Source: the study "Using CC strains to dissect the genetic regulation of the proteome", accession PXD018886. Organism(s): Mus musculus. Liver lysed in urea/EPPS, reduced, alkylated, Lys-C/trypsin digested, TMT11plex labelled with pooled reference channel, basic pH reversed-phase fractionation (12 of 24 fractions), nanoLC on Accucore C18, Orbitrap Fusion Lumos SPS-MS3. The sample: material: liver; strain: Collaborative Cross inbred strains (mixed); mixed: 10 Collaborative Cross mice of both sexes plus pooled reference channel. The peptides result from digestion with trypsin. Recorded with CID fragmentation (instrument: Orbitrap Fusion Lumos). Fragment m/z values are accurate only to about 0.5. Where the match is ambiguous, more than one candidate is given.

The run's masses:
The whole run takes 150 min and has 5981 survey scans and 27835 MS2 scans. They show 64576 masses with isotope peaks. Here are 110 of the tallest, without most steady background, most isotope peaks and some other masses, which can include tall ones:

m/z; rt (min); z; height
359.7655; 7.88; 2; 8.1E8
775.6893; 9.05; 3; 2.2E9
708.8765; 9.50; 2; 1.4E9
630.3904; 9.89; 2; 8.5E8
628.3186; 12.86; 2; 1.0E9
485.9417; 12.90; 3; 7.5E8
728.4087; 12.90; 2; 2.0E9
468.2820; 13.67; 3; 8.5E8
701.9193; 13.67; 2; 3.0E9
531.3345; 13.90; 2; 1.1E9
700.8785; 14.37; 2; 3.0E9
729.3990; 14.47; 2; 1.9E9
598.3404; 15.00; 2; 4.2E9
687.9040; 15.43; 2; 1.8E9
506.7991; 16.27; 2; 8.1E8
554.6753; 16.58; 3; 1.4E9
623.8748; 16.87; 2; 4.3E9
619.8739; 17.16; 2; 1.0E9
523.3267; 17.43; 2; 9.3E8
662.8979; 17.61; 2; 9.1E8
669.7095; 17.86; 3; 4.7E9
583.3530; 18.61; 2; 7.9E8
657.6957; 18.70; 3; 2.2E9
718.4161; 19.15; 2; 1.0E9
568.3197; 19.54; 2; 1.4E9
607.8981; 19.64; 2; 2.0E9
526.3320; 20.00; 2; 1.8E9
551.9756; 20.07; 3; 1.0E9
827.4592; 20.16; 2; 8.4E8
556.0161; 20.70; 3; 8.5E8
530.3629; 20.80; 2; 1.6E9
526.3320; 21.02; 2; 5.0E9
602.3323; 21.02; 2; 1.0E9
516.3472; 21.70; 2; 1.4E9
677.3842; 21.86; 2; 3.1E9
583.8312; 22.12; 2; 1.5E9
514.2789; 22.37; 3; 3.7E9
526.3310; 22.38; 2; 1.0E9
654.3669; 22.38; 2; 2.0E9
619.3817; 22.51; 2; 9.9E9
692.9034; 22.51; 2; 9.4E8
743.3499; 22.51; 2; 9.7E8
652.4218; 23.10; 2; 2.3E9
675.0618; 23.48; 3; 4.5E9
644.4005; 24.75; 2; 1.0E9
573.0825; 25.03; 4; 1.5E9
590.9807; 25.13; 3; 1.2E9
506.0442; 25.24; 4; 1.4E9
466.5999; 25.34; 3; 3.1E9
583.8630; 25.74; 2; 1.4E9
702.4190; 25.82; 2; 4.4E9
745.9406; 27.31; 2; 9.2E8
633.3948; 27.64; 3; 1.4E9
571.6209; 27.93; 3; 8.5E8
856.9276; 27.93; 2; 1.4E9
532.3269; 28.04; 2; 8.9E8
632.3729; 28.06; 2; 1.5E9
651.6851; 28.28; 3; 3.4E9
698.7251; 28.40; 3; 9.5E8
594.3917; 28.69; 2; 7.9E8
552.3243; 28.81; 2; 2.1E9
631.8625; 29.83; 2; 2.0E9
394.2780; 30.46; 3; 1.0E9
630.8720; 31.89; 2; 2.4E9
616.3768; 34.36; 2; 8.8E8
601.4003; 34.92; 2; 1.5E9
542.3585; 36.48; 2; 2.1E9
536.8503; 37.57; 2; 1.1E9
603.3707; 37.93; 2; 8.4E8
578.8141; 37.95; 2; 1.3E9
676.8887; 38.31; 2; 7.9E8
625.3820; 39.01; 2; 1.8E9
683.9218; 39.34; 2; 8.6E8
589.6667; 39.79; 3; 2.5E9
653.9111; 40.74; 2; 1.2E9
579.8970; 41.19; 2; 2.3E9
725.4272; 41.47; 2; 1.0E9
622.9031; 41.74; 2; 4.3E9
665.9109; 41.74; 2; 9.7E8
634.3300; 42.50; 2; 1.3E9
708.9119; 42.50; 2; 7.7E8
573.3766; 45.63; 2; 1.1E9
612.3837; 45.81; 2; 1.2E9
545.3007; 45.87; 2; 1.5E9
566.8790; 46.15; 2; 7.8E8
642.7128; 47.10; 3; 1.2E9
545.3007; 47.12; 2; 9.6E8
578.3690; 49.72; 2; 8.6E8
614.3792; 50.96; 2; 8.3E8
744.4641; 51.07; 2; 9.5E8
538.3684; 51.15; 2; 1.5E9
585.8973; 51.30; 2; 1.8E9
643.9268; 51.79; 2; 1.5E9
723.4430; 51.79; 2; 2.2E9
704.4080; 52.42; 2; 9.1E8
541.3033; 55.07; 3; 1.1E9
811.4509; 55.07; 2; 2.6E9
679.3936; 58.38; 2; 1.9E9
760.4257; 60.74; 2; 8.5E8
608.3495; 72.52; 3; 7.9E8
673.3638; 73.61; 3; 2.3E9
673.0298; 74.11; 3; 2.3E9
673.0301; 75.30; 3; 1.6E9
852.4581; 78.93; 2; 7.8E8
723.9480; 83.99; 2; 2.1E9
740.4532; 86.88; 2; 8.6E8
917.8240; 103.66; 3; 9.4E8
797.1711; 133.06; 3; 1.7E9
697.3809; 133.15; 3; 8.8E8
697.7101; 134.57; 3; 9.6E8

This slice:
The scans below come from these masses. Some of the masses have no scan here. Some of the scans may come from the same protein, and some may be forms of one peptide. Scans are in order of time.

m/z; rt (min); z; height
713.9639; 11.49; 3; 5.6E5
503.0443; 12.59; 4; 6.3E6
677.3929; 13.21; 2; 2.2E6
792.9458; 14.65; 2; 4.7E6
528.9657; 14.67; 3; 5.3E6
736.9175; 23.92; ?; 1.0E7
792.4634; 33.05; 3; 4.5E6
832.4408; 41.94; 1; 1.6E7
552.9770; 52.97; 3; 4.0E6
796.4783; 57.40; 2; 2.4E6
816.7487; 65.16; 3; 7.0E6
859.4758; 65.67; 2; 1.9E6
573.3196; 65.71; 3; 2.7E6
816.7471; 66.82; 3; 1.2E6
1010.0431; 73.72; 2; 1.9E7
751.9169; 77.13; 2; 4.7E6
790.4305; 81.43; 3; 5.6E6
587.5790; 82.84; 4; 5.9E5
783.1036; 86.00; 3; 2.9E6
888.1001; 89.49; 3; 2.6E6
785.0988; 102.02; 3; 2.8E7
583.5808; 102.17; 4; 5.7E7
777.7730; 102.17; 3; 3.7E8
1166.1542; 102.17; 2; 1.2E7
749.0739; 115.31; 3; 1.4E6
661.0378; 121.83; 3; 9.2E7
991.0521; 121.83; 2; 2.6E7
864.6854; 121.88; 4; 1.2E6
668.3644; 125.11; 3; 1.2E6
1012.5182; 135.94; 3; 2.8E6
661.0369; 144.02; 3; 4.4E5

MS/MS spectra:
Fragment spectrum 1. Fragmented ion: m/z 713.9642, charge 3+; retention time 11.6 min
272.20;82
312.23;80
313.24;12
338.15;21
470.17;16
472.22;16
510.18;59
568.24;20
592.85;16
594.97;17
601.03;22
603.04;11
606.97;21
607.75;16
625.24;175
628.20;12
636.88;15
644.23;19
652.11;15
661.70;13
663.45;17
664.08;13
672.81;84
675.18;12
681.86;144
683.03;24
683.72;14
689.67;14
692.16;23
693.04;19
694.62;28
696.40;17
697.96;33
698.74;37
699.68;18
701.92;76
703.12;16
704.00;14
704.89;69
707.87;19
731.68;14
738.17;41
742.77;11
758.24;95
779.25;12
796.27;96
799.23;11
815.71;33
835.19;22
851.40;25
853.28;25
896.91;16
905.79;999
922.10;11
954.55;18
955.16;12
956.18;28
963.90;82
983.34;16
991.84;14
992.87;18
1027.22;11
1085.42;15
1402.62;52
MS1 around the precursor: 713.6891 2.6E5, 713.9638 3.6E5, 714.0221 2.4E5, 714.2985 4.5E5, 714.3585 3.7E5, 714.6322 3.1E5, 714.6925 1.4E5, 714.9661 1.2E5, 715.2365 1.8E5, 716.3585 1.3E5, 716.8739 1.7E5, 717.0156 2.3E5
Match: NVPQEDIC[+57.0215]EDSDIDGDYR
Posterior probability: 99%
From: Importin subunit alpha-3 (Kpna4, O35343)
Marked peaks: y2 at 338.15, y4 at 510.18, y5 at 625.24, y6 at 738.17, y7 at 853.28, y11^2 at 672.81, y14^2 at 851.40, y16^2 at 963.90, b5 at 568.24, b7 at 796.27, b8 at 956.18, b10^2 at 601.03, b12 at 1402.62, b12^2 at 701.92, b13^2 at 758.24, b14^2 at 815.71

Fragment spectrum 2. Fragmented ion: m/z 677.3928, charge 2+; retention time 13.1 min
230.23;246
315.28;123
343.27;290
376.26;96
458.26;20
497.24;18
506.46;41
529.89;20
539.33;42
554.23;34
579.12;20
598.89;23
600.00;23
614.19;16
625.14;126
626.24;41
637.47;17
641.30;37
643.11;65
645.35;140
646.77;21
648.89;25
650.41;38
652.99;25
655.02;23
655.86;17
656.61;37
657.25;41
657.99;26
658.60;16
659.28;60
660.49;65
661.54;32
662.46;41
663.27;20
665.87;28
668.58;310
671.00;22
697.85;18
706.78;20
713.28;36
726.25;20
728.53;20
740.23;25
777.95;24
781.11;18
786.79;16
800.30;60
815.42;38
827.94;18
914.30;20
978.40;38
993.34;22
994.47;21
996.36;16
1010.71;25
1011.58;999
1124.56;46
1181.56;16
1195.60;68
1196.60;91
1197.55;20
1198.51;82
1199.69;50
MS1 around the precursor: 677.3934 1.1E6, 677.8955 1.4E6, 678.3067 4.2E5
Match: [+229.1629]-LPNSSSYK[+229.1629]
Posterior probability: 99%
From: E3 ubiquitin-protein ligase RNF213 (Rnf213, E9Q555)
Marked peaks: y1 at 376.26, y2 at 539.33, y4 at 713.28, y5 at 800.30, y7 at 1011.58, y7^2 at 506.46, b1 at 343.27, b3 at 554.23, b4 at 641.30, b6 at 815.42, b7 at 978.40, a1 at 315.28, p-H2O^2 at 668.58

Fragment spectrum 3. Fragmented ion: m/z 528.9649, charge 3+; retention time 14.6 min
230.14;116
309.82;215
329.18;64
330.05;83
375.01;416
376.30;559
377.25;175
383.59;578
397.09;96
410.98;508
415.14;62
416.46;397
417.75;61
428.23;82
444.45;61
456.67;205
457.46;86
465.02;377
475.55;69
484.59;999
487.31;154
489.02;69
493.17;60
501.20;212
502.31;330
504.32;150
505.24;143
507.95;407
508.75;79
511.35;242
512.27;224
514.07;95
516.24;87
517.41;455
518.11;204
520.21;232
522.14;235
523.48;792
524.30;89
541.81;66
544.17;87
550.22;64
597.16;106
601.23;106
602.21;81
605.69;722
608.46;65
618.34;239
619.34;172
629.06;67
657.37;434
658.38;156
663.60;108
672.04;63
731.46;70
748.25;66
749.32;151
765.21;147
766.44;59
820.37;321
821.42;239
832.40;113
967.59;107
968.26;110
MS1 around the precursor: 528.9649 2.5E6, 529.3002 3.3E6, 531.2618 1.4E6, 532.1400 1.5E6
Match: [+229.1629]-VSQLYM[+15.9949]NQK[+229.1629]
Posterior probability: 99%
From: Glycogen phosphorylase, liver form (Pygl, Q9ET01)
Marked peaks: y1 at 376.30, y2 at 504.32, y3 at 618.34, y3^2 at 309.82, y4^2 at 383.59, y5^2 at 465.02, y8^2 at 629.06, b1 at 329.18, b3 at 544.17, b4 at 657.37, b5 at 820.37, b5^2 at 410.98, b6 at 967.59, b6^2 at 484.59, b8^2 at 605.69, y2-NH3 at 487.31, a3 at 516.24, y1 M+1 at 377.25, b4 M+1 at 658.38

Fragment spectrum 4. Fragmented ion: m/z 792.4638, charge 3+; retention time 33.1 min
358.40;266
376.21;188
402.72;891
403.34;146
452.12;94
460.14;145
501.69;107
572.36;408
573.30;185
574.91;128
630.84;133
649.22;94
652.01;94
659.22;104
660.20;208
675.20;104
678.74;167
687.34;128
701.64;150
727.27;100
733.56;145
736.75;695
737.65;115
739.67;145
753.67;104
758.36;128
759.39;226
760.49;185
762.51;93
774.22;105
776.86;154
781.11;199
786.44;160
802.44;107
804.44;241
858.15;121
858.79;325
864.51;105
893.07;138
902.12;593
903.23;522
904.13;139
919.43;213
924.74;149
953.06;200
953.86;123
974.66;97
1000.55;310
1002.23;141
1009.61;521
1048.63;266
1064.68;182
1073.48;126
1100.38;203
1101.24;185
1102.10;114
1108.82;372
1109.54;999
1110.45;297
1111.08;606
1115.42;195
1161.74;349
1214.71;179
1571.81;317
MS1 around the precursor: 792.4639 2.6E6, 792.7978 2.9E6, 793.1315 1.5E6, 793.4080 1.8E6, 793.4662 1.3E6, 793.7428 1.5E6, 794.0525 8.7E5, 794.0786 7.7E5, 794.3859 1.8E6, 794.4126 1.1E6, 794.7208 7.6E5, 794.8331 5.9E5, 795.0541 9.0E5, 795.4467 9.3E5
Match: [+229.1629]-QSQSQDVLVLEDAK[+229.1629]K[+229.1629]
Posterior probability: 99%
From: a variant or close relative of ATP-binding cassette sub-family C member 2 (Abcc2, Q8VI47)
Marked peaks: y1 at 376.21, y2 at 733.56, y3 at 804.44, y3^2 at 402.72, y4 at 919.43, y5 at 1048.63, y6 at 1161.74, y7^2 at 630.84, y8^2 at 687.34, y9^2 at 736.75, y11^2 at 858.79, y12^2 at 902.12, y14^2 at 1009.61, b4 at 660.20, b7 at 1002.23, b7^2 at 501.69, b8 at 1115.42, b9 at 1214.71, b12 at 1571.81, b14^2 at 1000.55, y12-H2O^2 at 893.07

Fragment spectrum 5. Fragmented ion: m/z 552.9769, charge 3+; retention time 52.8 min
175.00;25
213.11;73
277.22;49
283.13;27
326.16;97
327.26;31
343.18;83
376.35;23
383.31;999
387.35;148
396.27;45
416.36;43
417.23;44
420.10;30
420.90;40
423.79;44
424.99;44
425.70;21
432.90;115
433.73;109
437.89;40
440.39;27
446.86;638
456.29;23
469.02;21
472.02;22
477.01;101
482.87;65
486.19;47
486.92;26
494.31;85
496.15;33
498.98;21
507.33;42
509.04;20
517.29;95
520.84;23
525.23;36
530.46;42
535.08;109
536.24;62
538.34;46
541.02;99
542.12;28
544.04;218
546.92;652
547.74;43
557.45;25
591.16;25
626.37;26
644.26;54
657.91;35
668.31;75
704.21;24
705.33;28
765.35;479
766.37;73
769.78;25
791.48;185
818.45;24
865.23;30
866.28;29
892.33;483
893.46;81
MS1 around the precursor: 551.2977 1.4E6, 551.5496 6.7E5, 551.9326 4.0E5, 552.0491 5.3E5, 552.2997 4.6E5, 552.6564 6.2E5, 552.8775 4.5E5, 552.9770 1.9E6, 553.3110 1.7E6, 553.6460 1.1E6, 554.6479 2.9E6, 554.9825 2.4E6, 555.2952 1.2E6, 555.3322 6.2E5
Match: [+229.1629]-EVVSFTPDPLPAR
Posterior probability: 99%
From: Cytosolic endo-beta-N-acetylglucosaminidase (Engase, Q8BX80)
Marked peaks: y1 at 175.00, y3 at 343.18, y4 at 456.29, y6 at 668.31, y7 at 765.35, y7^2 at 383.31, y9^2 at 507.33, b4 at 644.26, b5 at 791.48, b6 at 892.33, b6^2 at 446.86, p-H2O^3 at 546.92, y7 M+1 at 766.37, b6 M+1 at 893.46

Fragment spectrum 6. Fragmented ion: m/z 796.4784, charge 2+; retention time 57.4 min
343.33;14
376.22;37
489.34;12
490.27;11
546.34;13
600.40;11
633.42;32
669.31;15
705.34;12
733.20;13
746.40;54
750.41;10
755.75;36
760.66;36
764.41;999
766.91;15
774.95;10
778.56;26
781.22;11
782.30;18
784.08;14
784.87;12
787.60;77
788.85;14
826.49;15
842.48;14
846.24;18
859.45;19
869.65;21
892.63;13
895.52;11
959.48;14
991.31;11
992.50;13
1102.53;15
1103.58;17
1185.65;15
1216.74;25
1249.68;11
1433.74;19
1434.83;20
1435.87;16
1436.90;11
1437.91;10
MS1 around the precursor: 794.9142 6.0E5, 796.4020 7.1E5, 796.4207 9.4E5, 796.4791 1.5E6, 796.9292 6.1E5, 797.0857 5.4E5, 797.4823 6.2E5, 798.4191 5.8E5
Match: [+229.1629]-IM[+15.9949]NEILSGIK[+229.1629]
Posterior probability: 99%
From: ATP-binding cassette sub-family C member 2 (Abcc2, Q8VI47)
Marked peaks: y1 at 376.22, y4 at 633.42, y5 at 746.40, b9 at 1216.74, p-H2O^2 at 787.60

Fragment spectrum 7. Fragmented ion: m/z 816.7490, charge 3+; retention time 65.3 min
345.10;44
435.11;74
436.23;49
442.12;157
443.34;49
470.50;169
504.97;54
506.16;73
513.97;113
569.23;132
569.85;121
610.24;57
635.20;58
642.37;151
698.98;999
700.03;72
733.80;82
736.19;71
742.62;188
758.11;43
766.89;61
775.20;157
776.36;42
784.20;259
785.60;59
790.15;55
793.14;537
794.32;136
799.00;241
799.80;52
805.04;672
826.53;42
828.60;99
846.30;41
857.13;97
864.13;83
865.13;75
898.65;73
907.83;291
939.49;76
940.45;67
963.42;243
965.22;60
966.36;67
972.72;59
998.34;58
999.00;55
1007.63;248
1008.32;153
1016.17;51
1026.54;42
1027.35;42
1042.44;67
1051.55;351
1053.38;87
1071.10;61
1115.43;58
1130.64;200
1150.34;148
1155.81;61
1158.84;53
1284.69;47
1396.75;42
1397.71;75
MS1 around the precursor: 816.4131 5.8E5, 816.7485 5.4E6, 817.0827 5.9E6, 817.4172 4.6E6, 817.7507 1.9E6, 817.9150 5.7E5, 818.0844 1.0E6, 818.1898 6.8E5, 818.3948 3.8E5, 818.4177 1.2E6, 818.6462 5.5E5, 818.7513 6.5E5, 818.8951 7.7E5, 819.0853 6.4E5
Match: [+229.1629]-VIPATDLSEQISTAGTEASGTGN
Posterior probability: 99%
From: Glycogen phosphorylase, liver form (Pygl, Q9ET01)
Marked peaks: y5 at 435.11, y6 at 506.16, y7 at 635.20, y8 at 736.19, y9 at 793.14, y10 at 864.13, y11 at 965.22, b2 at 442.12, b4 at 610.24, b6 at 826.53, b7 at 939.49, b8 at 1026.54, b10^2 at 642.37, b11 at 1396.75, b11^2 at 698.98, b12^2 at 742.62, b14^2 at 828.60, b15^2 at 857.13, b16^2 at 907.83, b18^2 at 1007.63, y9-H2O at 775.20, y10-H2O at 846.30, b8-H2O at 1008.32, b12-H2O^2 or b12-NH3^2 at 733.80, y9-H2O M+1 at 776.36, y9 M+1 at 794.32

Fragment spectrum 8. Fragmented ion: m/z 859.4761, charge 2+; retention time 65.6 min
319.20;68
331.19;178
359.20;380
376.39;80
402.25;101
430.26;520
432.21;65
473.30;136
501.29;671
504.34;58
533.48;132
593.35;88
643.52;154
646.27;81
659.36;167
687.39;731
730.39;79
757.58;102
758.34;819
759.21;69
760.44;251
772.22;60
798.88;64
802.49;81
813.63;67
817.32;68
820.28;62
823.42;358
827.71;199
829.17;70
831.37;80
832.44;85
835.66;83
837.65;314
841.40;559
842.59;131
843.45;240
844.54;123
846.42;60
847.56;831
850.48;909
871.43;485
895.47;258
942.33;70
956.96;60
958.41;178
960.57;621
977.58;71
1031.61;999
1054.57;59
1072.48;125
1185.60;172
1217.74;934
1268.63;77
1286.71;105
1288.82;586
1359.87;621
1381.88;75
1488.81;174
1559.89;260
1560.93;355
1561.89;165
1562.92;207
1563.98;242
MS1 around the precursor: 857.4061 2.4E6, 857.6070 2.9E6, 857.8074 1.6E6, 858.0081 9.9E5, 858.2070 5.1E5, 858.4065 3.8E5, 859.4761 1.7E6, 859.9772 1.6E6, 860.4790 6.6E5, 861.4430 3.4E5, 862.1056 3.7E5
Match: [+229.1629]-EAAWAISNLTISGR
Posterior probability: 99%
From: Importin subunit alpha-3 (Kpna4, O35343) (or a close relative)
Marked peaks: y3 at 319.20, y4 at 432.21, y5 at 533.48, y6 at 646.27, y7 at 760.44, y8 at 847.56, y9 at 960.57, y10 at 1031.61, y11 at 1217.74, y12 at 1288.82, y13 at 1359.87, b1 at 359.20, b2 at 430.26, b3 at 501.29, b4 at 687.39, b5 at 758.34, b6 at 871.43, b7 at 958.41, b8 at 1072.48, b9 at 1185.60, b10 at 1286.71, b8-H2O at 1054.57, b10-H2O at 1268.63, b11-H2O at 1381.88, a1 at 331.19, a2 at 402.25, a3 at 473.30, a4 at 659.36, a5 at 730.39, a6 at 843.45, p-H2O^2 at 850.48, b5 M+1 at 759.21

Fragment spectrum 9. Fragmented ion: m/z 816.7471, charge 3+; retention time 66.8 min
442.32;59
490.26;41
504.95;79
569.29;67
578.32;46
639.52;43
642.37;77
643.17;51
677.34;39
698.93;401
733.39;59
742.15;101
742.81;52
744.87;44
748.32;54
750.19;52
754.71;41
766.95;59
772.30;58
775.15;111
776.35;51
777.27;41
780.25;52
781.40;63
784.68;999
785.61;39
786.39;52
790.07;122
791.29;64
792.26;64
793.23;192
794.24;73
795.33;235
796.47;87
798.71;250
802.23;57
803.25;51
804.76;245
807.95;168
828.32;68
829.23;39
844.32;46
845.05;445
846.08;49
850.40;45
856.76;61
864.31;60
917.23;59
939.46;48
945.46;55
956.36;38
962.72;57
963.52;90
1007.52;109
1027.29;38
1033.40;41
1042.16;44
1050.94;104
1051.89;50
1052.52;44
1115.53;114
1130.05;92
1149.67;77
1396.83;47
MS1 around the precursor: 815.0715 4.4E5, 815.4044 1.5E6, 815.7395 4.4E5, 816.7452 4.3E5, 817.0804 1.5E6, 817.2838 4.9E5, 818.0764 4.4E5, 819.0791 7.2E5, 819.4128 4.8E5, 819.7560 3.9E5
Same precursor as scan 7, but 2 min later. The peaks in common include scan 7's b2, b7, b11, b11^2, b18^2 and y10.
Match: [+229.1629]-VIPATDLSEQISTAGTEASGTGN
Posterior probability: 60%
Lower-ranked matches: something else 40%
From: Glycogen phosphorylase, liver form (Pygl, Q9ET01), if the peptide is right
Marked peaks: y10 at 864.31, y12 at 1052.52, b2 at 442.32, b7 at 939.46, b11 at 1396.83, b11^2 at 698.93, b18^2 at 1007.52, b19^2 at 1050.94, b21^2 at 1130.05, y9 or b13^2 at 793.23

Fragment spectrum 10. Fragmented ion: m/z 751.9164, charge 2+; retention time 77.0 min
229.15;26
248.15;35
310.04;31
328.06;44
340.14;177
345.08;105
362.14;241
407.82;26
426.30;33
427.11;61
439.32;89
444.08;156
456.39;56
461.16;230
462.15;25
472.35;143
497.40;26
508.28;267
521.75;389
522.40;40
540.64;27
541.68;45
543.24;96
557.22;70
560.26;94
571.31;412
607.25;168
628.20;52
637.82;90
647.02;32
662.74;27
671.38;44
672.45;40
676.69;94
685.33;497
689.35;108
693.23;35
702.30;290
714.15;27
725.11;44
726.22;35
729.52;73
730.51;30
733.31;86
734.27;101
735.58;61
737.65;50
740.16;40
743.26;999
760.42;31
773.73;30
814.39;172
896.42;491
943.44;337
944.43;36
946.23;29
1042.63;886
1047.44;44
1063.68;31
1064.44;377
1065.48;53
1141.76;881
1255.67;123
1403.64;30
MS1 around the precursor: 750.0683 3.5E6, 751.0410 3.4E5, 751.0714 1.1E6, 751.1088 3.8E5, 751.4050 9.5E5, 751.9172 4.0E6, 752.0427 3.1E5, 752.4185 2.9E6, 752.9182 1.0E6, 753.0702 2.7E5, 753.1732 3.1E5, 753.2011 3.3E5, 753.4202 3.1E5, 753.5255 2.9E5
Match: [+229.1629]-LITSVAEVVNND
Posterior probability: 99%
From: Glycogen phosphorylase, liver form (Pygl, Q9ET01)
Marked peaks: y2 at 248.15, y3 at 362.14, y4 at 461.16, y5 at 560.26, y6 at 689.35, y7 at 760.42, y10 at 1047.44, b2 at 456.39, b3 at 557.22, b6 at 814.39, b7 at 943.44, b8 at 1042.63, b9 at 1141.76, b10 at 1255.67, y3-NH3 at 345.08, y4-NH3 at 444.08, y5-NH3 at 543.24, y6-H2O at 671.38, b2-NH3 at 439.32, y4 M+1 at 462.15, b7 M+1 at 944.43

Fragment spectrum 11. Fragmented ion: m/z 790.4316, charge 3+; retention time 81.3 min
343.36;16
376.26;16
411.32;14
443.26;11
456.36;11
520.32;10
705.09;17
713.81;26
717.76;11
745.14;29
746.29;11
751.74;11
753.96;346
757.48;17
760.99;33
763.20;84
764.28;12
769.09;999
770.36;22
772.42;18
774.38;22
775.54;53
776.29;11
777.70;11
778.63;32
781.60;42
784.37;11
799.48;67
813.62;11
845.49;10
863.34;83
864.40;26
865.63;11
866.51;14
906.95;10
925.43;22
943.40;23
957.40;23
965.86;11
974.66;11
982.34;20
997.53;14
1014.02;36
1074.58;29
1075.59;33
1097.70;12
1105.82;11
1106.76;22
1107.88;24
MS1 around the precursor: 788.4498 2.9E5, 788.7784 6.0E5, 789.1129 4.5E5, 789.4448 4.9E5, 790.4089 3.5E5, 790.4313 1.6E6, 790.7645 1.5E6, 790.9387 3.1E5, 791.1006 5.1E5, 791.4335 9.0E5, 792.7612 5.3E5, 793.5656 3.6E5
Match: [+229.1629]-LITSVAEVVNNDPM[+15.9949]VGSK[+229.1629] plus a sodium ion in place of a proton (+21.982 Da), site not determined
Posterior probability: 90%
From: Glycogen phosphorylase, liver form (Pygl, Q9ET01)
Marked peaks: y11^2 at 713.81, y12^2 at 778.63, y16^2 at 957.40, y17^2 at 1014.02, b7 at 943.40, b12^2 at 753.96, b12-H2O^2 at 745.14, y6 or y14^2 at 863.34

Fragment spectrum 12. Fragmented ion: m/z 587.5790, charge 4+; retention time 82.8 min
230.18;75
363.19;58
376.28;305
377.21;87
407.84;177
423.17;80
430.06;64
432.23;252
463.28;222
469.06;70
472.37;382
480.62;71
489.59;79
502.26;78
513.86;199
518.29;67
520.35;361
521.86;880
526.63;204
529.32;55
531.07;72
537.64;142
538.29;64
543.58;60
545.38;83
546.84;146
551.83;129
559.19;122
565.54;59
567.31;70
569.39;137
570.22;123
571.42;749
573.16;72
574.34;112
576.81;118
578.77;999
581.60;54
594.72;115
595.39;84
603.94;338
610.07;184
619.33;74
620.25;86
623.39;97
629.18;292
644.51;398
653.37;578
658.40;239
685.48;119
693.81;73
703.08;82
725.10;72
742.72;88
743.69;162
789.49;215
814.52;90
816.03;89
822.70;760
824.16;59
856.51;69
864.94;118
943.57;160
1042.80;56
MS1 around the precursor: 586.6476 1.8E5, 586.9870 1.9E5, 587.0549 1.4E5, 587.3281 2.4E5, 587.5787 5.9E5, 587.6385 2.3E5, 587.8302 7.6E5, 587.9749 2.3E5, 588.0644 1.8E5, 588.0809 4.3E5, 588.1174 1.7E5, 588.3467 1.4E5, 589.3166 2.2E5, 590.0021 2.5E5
Against scan 10, this peptide measures about 844.47 Da heavier. Shared peaks include that scan's b6, b7 and b8.
Match: [+229.1629]-LITSVAEVVNNDPM[+15.9949]VGSK[+229.1629]
Posterior probability: 99%
From: Glycogen phosphorylase, liver form (Pygl, Q9ET01)
Marked peaks: y1 at 376.28, y2 at 463.28, y3 at 520.35, y6^2 at 432.23, y8^2 at 546.84, y9^2 at 603.94, y10^2 at 653.37, y11^2 at 703.08, b4 at 644.51, b6 at 814.52, b7 at 943.57, b7^2 at 472.37, b8 at 1042.80, b8^2 at 521.86, b9^2 at 571.42, b11^2 at 685.48, b14^2 at 864.94, y3-H2O at 502.26, a3 at 529.32, y1 M+1 at 377.21

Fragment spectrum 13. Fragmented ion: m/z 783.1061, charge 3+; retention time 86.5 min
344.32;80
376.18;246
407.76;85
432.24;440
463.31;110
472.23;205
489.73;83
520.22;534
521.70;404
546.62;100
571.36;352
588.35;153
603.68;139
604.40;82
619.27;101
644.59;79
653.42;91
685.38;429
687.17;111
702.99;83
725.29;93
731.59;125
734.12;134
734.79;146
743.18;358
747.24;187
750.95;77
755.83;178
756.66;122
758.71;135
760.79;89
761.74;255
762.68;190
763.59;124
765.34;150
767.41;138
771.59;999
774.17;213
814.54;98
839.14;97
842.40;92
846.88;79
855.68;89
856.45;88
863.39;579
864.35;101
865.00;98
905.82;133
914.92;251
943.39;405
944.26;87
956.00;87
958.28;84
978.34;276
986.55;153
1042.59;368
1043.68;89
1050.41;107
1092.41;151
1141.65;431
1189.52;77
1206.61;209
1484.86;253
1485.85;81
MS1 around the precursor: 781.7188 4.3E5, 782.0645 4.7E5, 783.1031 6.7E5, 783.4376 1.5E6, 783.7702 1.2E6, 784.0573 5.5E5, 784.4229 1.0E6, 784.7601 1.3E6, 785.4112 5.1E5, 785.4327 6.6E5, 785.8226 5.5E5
Same neutral mass as scan 12, in a different charge state, but 4 min later. The peaks in common include scan 12's b14^2, y1, y2, y3, y6^2, y9^2, y10^2 and y11^2.
Match: [+229.1629]-LITSVAEVVNNDPM[+15.9949]VGSK[+229.1629]
Posterior probability: 99%
From: Glycogen phosphorylase, liver form (Pygl, Q9ET01)
Marked peaks: y1 at 376.18, y2 at 463.31, y3 at 520.22, y4 at 619.27, y6 at 863.39, y6^2 at 432.24, y7 at 978.34, y7^2 at 489.73, y8 at 1092.41, y9 at 1206.61, y9^2 at 603.68, y10^2 at 653.42, y11^2 at 702.99, y12^2 at 767.41, b6 at 814.54, b8 at 1042.59, b8^2 at 521.70, b9 at 1141.65, b9^2 at 571.36, b11^2 at 685.38, b12 at 1484.86, b14^2 at 865.00, b15^2 at 914.92, b17^2 at 986.55, y9-NH3 at 1189.52, b5-H2O at 725.29, b12^2 or b5 at 743.18, b7 or b16^2 at 943.39, y6 M+1 at 864.35, b8 M+1 at 1043.68, b12 M+1 at 1485.85

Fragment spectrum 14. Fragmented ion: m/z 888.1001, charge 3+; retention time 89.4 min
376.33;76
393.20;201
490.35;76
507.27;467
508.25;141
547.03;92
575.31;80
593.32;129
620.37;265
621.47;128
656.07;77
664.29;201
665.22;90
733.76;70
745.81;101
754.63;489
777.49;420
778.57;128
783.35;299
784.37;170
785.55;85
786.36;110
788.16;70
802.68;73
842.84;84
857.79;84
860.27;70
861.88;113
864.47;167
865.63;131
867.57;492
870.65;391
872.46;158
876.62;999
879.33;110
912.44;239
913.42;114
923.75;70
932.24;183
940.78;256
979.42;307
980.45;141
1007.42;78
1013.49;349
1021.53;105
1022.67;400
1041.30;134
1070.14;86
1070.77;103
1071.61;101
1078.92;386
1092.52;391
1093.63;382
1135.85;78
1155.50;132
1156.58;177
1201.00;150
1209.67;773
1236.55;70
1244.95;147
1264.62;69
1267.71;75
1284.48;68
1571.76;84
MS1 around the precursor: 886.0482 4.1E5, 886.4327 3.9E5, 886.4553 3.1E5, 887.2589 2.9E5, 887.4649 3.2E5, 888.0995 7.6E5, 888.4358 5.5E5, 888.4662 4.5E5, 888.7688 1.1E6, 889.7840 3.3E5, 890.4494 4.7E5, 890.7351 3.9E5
Match: [+229.1629]-YSIALSDIGDNENEEYLNFAR
Posterior probability: 99%
From: NADPH oxidase 2 (Cybb, Q61093)
Marked peaks: y4 at 507.27, y5 at 620.37, y6 at 783.35, y7 at 912.44, y9 at 1155.50, y10 at 1284.48, y14^2 at 842.84, b3 at 593.32, b4 at 664.29, b5 at 777.49, b6 at 864.47, b7 at 979.42, b8^2 at 547.03, b10 at 1264.62, b12^2 at 754.63, b15^2 at 940.78, b17^2 at 1078.92, b20^2 at 1244.95, b3-H2O at 575.31, y3 or b1 at 393.20, y4 M+1 at 508.25, y5 M+1 at 621.47, b4 M+1 at 665.22, b5 M+1 at 778.57, y6 M+1 at 784.37, y7 M+1 at 913.42, b7 M+1 at 980.45

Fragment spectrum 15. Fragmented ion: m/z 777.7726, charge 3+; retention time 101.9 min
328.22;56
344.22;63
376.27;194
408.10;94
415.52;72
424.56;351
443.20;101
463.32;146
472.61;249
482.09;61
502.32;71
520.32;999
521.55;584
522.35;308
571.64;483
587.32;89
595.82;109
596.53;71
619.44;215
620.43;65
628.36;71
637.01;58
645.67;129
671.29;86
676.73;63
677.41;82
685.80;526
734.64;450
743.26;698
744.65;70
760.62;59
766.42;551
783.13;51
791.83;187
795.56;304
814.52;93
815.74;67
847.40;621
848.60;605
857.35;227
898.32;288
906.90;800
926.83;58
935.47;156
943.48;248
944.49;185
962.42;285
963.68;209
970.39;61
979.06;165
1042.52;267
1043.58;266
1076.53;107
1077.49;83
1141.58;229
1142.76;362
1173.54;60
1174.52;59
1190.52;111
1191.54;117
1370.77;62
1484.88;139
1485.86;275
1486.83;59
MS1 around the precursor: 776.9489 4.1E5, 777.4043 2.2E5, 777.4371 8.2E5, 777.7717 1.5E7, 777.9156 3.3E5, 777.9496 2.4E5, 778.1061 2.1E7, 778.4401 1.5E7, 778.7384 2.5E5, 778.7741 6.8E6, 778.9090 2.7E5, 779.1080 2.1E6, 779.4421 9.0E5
Against scan 12, this peptide measures about 15.99 Da lighter. The peaks in common include that scan's b6, b7, b8, b9^2, b11^2, y1, y2 and y3. Shifted by that mass, divided by the ion's charge: scan 12's b14^2 to 857.35, y9^2 to 595.82, y10^2 to 645.67.
Match: [+229.1629]-LITSVAEVVNNDPMVGSK[+229.1629]
Posterior probability: 99%
From: Glycogen phosphorylase, liver form (Pygl, Q9ET01)
Marked peaks: y1 at 376.27, y2 at 463.32, y3 at 520.32, y6 at 847.40, y7 at 962.42, y8 at 1076.53, y9 at 1190.52, y9^2 at 595.82, y10^2 at 645.67, b6 at 814.52, b7 at 943.48, b8 at 1042.52, b9 at 1141.58, b9^2 at 571.64, b10^2 at 628.36, b11^2 at 685.80, b12 at 1484.88, b13^2 at 791.83, b14^2 at 857.35, b15^2 at 906.90, b16^2 at 935.47, y3-H2O at 502.32, y9-NH3 at 1173.54, y4 or b10-H2O^2 at 619.44, b12^2 or b5 at 743.26, b7 M+1 at 944.49, y8 M+1 at 1077.49

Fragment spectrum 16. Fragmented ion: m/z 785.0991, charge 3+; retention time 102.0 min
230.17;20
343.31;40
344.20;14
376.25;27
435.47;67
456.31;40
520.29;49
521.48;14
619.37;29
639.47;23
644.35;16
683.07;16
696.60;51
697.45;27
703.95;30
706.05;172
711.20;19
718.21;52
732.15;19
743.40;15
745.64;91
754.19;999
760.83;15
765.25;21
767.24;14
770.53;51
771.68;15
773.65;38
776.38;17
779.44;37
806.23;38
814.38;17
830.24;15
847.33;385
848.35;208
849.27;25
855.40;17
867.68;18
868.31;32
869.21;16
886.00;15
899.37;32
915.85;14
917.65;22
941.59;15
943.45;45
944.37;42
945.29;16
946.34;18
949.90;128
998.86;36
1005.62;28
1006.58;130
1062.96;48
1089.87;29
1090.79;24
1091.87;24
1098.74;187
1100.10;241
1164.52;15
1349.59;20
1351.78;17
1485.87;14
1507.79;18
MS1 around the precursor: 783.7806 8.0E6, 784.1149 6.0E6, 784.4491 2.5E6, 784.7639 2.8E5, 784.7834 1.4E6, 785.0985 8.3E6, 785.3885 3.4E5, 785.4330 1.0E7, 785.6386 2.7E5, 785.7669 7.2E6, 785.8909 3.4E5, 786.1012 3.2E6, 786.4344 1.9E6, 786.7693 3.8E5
Match: unassigned

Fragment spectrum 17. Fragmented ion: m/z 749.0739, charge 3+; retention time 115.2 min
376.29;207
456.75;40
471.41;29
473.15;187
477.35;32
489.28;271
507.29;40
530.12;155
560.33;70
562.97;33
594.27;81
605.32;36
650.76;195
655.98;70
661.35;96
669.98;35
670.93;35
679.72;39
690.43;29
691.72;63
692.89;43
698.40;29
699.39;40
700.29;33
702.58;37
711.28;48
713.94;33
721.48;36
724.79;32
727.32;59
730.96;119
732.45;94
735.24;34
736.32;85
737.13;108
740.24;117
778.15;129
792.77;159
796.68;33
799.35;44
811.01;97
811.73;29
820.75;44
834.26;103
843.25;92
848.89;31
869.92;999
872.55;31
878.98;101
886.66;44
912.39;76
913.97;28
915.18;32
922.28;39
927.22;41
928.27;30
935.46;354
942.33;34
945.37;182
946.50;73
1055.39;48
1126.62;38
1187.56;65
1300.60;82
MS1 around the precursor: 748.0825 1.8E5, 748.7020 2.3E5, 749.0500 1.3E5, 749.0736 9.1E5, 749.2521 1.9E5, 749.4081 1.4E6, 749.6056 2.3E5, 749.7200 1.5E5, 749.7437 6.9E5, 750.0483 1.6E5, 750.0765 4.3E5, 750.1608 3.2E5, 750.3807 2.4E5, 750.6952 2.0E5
Match: [+229.1629]-FYMQIFQLPNEQTK[+229.1629]
Posterior probability: 99%
From: 1-phosphatidylinositol 3-phosphate 5-kinase (Pikfyve, Q9Z1T6)
Marked peaks: y1 at 376.29, y2 at 477.35, y3 at 605.32, y6 at 945.37, y6^2 at 473.15, b4 at 799.35, b5 at 912.39, b7 at 1187.56, b8 at 1300.60, b8^2 at 650.76, b9^2 at 699.39, y7^2 or b6^2 at 530.12, b7^2 or y8^2 at 594.27, b13^2 or y13^2 at 935.46, y6 M+1 at 946.50

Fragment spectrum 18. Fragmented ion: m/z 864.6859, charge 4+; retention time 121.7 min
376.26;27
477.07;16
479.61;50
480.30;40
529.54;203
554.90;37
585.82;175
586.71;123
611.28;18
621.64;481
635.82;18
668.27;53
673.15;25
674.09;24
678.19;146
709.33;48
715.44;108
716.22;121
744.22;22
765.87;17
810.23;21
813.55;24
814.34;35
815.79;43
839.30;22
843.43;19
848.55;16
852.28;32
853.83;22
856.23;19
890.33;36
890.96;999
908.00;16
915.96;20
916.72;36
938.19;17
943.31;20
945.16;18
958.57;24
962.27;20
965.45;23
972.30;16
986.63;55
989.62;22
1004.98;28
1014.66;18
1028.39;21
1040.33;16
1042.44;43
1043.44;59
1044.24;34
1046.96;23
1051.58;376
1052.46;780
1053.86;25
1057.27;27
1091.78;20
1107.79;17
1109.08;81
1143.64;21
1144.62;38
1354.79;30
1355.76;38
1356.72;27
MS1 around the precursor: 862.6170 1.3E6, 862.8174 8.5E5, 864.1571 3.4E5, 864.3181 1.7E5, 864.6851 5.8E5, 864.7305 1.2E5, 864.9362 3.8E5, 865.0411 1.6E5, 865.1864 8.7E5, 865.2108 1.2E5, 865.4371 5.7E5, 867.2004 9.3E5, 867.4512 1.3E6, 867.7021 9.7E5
Match: [+229.1629]-WVDTQVVLALPYDTPVPGYM[+15.9949]NNTVNTM[+15.9949]R
Posterior probability: 90%
From: Glycogen phosphorylase, liver form (Pygl, Q9ET01)
Marked peaks: y8 at 965.45, y12^2 at 715.44, y14^2 at 813.55, y18^2 at 1051.58, y20^2 at 1143.64, b6 at 958.57, b7^2 at 529.54, b8^2 at 585.82, b9^2 at 621.64, b10 at 1354.79, b10^2 at 678.19, b14^2 at 915.96

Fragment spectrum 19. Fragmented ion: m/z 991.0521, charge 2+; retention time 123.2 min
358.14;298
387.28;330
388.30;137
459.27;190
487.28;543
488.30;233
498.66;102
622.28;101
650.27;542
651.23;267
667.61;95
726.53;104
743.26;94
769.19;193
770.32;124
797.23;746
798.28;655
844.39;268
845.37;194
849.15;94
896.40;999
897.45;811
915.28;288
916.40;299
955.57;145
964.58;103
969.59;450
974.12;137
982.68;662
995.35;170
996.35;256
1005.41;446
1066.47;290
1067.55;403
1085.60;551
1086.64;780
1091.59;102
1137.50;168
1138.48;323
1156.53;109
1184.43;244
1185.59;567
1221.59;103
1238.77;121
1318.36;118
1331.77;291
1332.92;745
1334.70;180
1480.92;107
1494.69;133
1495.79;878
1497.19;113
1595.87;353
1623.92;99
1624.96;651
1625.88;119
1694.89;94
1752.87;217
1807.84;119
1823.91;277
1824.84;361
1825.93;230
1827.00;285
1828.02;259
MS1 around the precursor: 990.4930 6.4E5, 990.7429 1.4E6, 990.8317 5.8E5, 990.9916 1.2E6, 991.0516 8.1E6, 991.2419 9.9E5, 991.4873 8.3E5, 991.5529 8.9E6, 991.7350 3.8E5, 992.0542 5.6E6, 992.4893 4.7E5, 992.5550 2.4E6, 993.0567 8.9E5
Match: [+229.1629]-QEYFVVAATLQDVIR
Posterior probability: 99%
From: Glycogen phosphorylase, liver form (Pygl, Q9ET01)
Marked peaks: y3 at 387.28, y6 at 743.26, y7 at 844.39, y8 at 915.28, y10 at 1085.60, y11 at 1184.43, y12 at 1331.77, y13 at 1494.69, y14 at 1623.92, b1 at 358.14, b2 at 487.28, b3 at 650.27, b4 at 797.23, b5 at 896.40, b6 at 995.35, b7 at 1066.47, b8 at 1137.50, b9 at 1238.77, b9-NH3 at 1221.59, b10-NH3 at 1334.70, a2 at 459.27, a3 at 622.28, b2 M+1 at 488.30, b3 M+1 at 651.23

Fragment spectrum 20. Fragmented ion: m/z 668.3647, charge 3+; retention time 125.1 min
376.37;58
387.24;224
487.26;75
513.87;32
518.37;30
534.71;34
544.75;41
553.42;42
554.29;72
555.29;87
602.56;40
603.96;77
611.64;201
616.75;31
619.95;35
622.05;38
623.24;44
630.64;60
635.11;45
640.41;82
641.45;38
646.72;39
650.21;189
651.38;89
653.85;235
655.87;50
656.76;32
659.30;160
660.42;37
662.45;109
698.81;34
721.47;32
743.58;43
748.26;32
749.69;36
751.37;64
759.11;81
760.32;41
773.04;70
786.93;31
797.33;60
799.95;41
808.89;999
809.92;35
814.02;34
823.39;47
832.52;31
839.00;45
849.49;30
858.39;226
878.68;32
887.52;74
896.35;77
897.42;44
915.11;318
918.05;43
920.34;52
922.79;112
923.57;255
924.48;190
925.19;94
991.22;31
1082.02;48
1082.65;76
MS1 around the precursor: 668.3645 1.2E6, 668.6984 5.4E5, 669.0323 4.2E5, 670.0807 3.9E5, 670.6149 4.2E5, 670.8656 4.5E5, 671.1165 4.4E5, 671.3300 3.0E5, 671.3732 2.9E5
Match: no peptide assigned

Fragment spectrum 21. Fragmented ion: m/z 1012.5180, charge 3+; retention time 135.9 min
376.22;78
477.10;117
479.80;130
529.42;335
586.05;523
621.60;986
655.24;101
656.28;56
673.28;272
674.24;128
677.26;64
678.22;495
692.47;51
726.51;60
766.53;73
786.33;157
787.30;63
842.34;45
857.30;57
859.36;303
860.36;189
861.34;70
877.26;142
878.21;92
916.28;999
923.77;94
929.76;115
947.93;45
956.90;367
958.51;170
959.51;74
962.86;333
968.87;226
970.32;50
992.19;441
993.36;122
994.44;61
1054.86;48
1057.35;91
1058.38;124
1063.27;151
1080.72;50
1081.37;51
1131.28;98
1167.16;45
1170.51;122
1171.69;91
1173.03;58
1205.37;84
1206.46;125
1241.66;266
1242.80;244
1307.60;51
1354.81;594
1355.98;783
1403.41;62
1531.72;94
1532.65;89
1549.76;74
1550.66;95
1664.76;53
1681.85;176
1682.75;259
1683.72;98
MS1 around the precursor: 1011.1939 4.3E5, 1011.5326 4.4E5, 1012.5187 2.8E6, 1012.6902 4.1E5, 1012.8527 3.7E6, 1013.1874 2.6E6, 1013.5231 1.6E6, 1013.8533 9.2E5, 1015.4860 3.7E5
Relative to scan 18, the neutral mass is about 420.18 Da lighter. Shared peaks include that scan's b6, b7^2, b8^2, b9^2, b10 and b14^2.
Match: [+229.1629]-WVDTQVVLALPYDTPVPGYMNNTVN
Posterior probability: 90%
From: Glycogen phosphorylase, liver form (Pygl, Q9ET01)
Marked peaks: y6 at 692.47, y15 at 1681.85, b5 at 859.36, b6 at 958.51, b6^2 at 479.80, b7^2 at 529.42, b8^2 at 586.05, b9 at 1241.66, b9^2 at 621.60, b10 at 1354.81, b11^2 at 726.51, b14^2 at 916.28, y15-NH3 at 1664.76, b5-NH3 at 842.34, b5 M+1 at 860.36, b6 M+1 at 959.51, b9 M+1 at 1242.80

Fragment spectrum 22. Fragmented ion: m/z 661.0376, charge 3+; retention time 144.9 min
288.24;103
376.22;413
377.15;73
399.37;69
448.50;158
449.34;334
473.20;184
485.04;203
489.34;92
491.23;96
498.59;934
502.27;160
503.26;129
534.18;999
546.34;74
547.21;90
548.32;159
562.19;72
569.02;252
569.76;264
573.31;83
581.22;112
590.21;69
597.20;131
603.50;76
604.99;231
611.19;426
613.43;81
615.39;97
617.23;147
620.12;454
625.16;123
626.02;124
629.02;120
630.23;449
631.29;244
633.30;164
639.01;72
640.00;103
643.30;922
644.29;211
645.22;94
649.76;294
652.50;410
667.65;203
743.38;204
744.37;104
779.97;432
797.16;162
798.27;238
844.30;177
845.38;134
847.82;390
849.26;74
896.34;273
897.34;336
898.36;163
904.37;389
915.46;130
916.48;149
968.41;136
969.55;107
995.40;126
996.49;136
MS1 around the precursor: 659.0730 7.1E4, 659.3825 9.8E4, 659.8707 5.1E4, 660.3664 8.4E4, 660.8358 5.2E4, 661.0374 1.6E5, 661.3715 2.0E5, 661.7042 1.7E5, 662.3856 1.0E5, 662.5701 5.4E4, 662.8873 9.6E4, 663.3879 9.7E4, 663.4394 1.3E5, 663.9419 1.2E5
The same neutral mass as scan 19, at another charge, but 22 min later. Shared peaks include that scan's b4, b5, b6, y6, y7 and y8.
Match: [+229.1629]-QEYFVVAATLQDVIR
Posterior probability: 99%
From: Glycogen phosphorylase, liver form (Pygl, Q9ET01)
Marked peaks: y2 at 288.24, y4 at 502.27, y5 at 630.23, y6 at 743.38, y7 at 844.30, y8 at 915.46, b4 at 797.16, b4^2 at 399.37, b5 at 896.34, b6 at 995.40, b7^2 at 534.18, b9^2 at 620.12, b13^2 at 847.82, b14^2 at 904.37, b3-NH3 at 633.30, y5 M+1 at 631.29, y6 M+1 at 744.37

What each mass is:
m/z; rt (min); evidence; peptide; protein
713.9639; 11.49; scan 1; NVPQEDIC[+57.0215]EDSDIDGDYR; Kpna4
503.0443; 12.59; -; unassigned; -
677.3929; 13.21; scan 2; [+229.1629]-LPNSSSYK[+229.1629]; Rnf213
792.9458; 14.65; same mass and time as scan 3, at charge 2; [+229.1629]-VSQLYM[+15.9949]NQK[+229.1629]; Pygl
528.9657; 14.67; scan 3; [+229.1629]-VSQLYM[+15.9949]NQK[+229.1629]; Pygl
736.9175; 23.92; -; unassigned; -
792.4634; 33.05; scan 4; [+229.1629]-QSQSQDVLVLEDAK[+229.1629]K[+229.1629]; a variant or close relative of Abcc2
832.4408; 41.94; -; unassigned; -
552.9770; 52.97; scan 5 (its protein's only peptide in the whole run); [+229.1629]-EVVSFTPDPLPAR; Engase (rests on one peptide)
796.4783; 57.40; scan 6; [+229.1629]-IM[+15.9949]NEILSGIK[+229.1629]; Abcc2
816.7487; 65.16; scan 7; [+229.1629]-VIPATDLSEQISTAGTEASGTGN; Pygl
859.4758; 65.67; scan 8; [+229.1629]-EAAWAISNLTISGR; Kpna4 (or a close relative)
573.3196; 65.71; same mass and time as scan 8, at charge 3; [+229.1629]-EAAWAISNLTISGR; Kpna4 (or a close relative)
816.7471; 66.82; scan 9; [+229.1629]-VIPATDLSEQISTAGTEASGTGN (uncertain); Pygl, if the peptide is right
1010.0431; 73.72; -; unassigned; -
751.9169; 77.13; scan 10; [+229.1629]-LITSVAEVVNND; Pygl
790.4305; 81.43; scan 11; [+229.1629]-LITSVAEVVNNDPM[+15.9949]VGSK[+229.1629] and a sodium ion in place of a proton (+21.982 Da), position not fixed by the fragments; Pygl
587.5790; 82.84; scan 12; [+229.1629]-LITSVAEVVNNDPM[+15.9949]VGSK[+229.1629]; Pygl
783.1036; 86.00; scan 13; [+229.1629]-LITSVAEVVNNDPM[+15.9949]VGSK[+229.1629]; Pygl
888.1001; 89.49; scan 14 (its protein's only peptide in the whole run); [+229.1629]-YSIALSDIGDNENEEYLNFAR; Cybb (rests on one peptide)
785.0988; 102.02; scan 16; unassigned; -
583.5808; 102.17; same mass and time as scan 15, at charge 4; [+229.1629]-LITSVAEVVNNDPMVGSK[+229.1629]; Pygl
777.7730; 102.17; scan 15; [+229.1629]-LITSVAEVVNNDPMVGSK[+229.1629]; Pygl
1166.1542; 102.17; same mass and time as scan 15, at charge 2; [+229.1629]-LITSVAEVVNNDPMVGSK[+229.1629]; Pygl
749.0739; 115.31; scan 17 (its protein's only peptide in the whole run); [+229.1629]-FYMQIFQLPNEQTK[+229.1629]; Pikfyve (rests on one peptide)
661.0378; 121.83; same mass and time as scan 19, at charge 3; [+229.1629]-QEYFVVAATLQDVIR; Pygl
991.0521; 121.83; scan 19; [+229.1629]-QEYFVVAATLQDVIR; Pygl
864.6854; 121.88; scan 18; [+229.1629]-WVDTQVVLALPYDTPVPGYM[+15.9949]NNTVNTM[+15.9949]R; Pygl
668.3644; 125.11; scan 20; unassigned; -
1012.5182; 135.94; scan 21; [+229.1629]-WVDTQVVLALPYDTPVPGYMNNTVN; Pygl
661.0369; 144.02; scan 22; [+229.1629]-QEYFVVAATLQDVIR; Pygl

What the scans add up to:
- Scans 1 and 8: 2 peptides of Importin subunit alpha-3 (Kpna4, O35343). These scans cover residues 50-67 and 387-400 of its 521 residues. 1 of the peptides could also come from a close relative.
- Scans 3, 7, 10, 11, 12, 13, 15, 18, 19, 21 and 22: 7 peptides of Glycogen phosphorylase, liver form (Pygl, Q9ET01). These scans cover residues 216-243, 296-310, 623-640, 657-679 and 788-796 of its 850 residues. Scan 9 may belong here too.
- Scans 4 and 6: 2 peptides of ATP-binding cassette sub-family C member 2 (Abcc2, Q8VI47) or of its close relatives.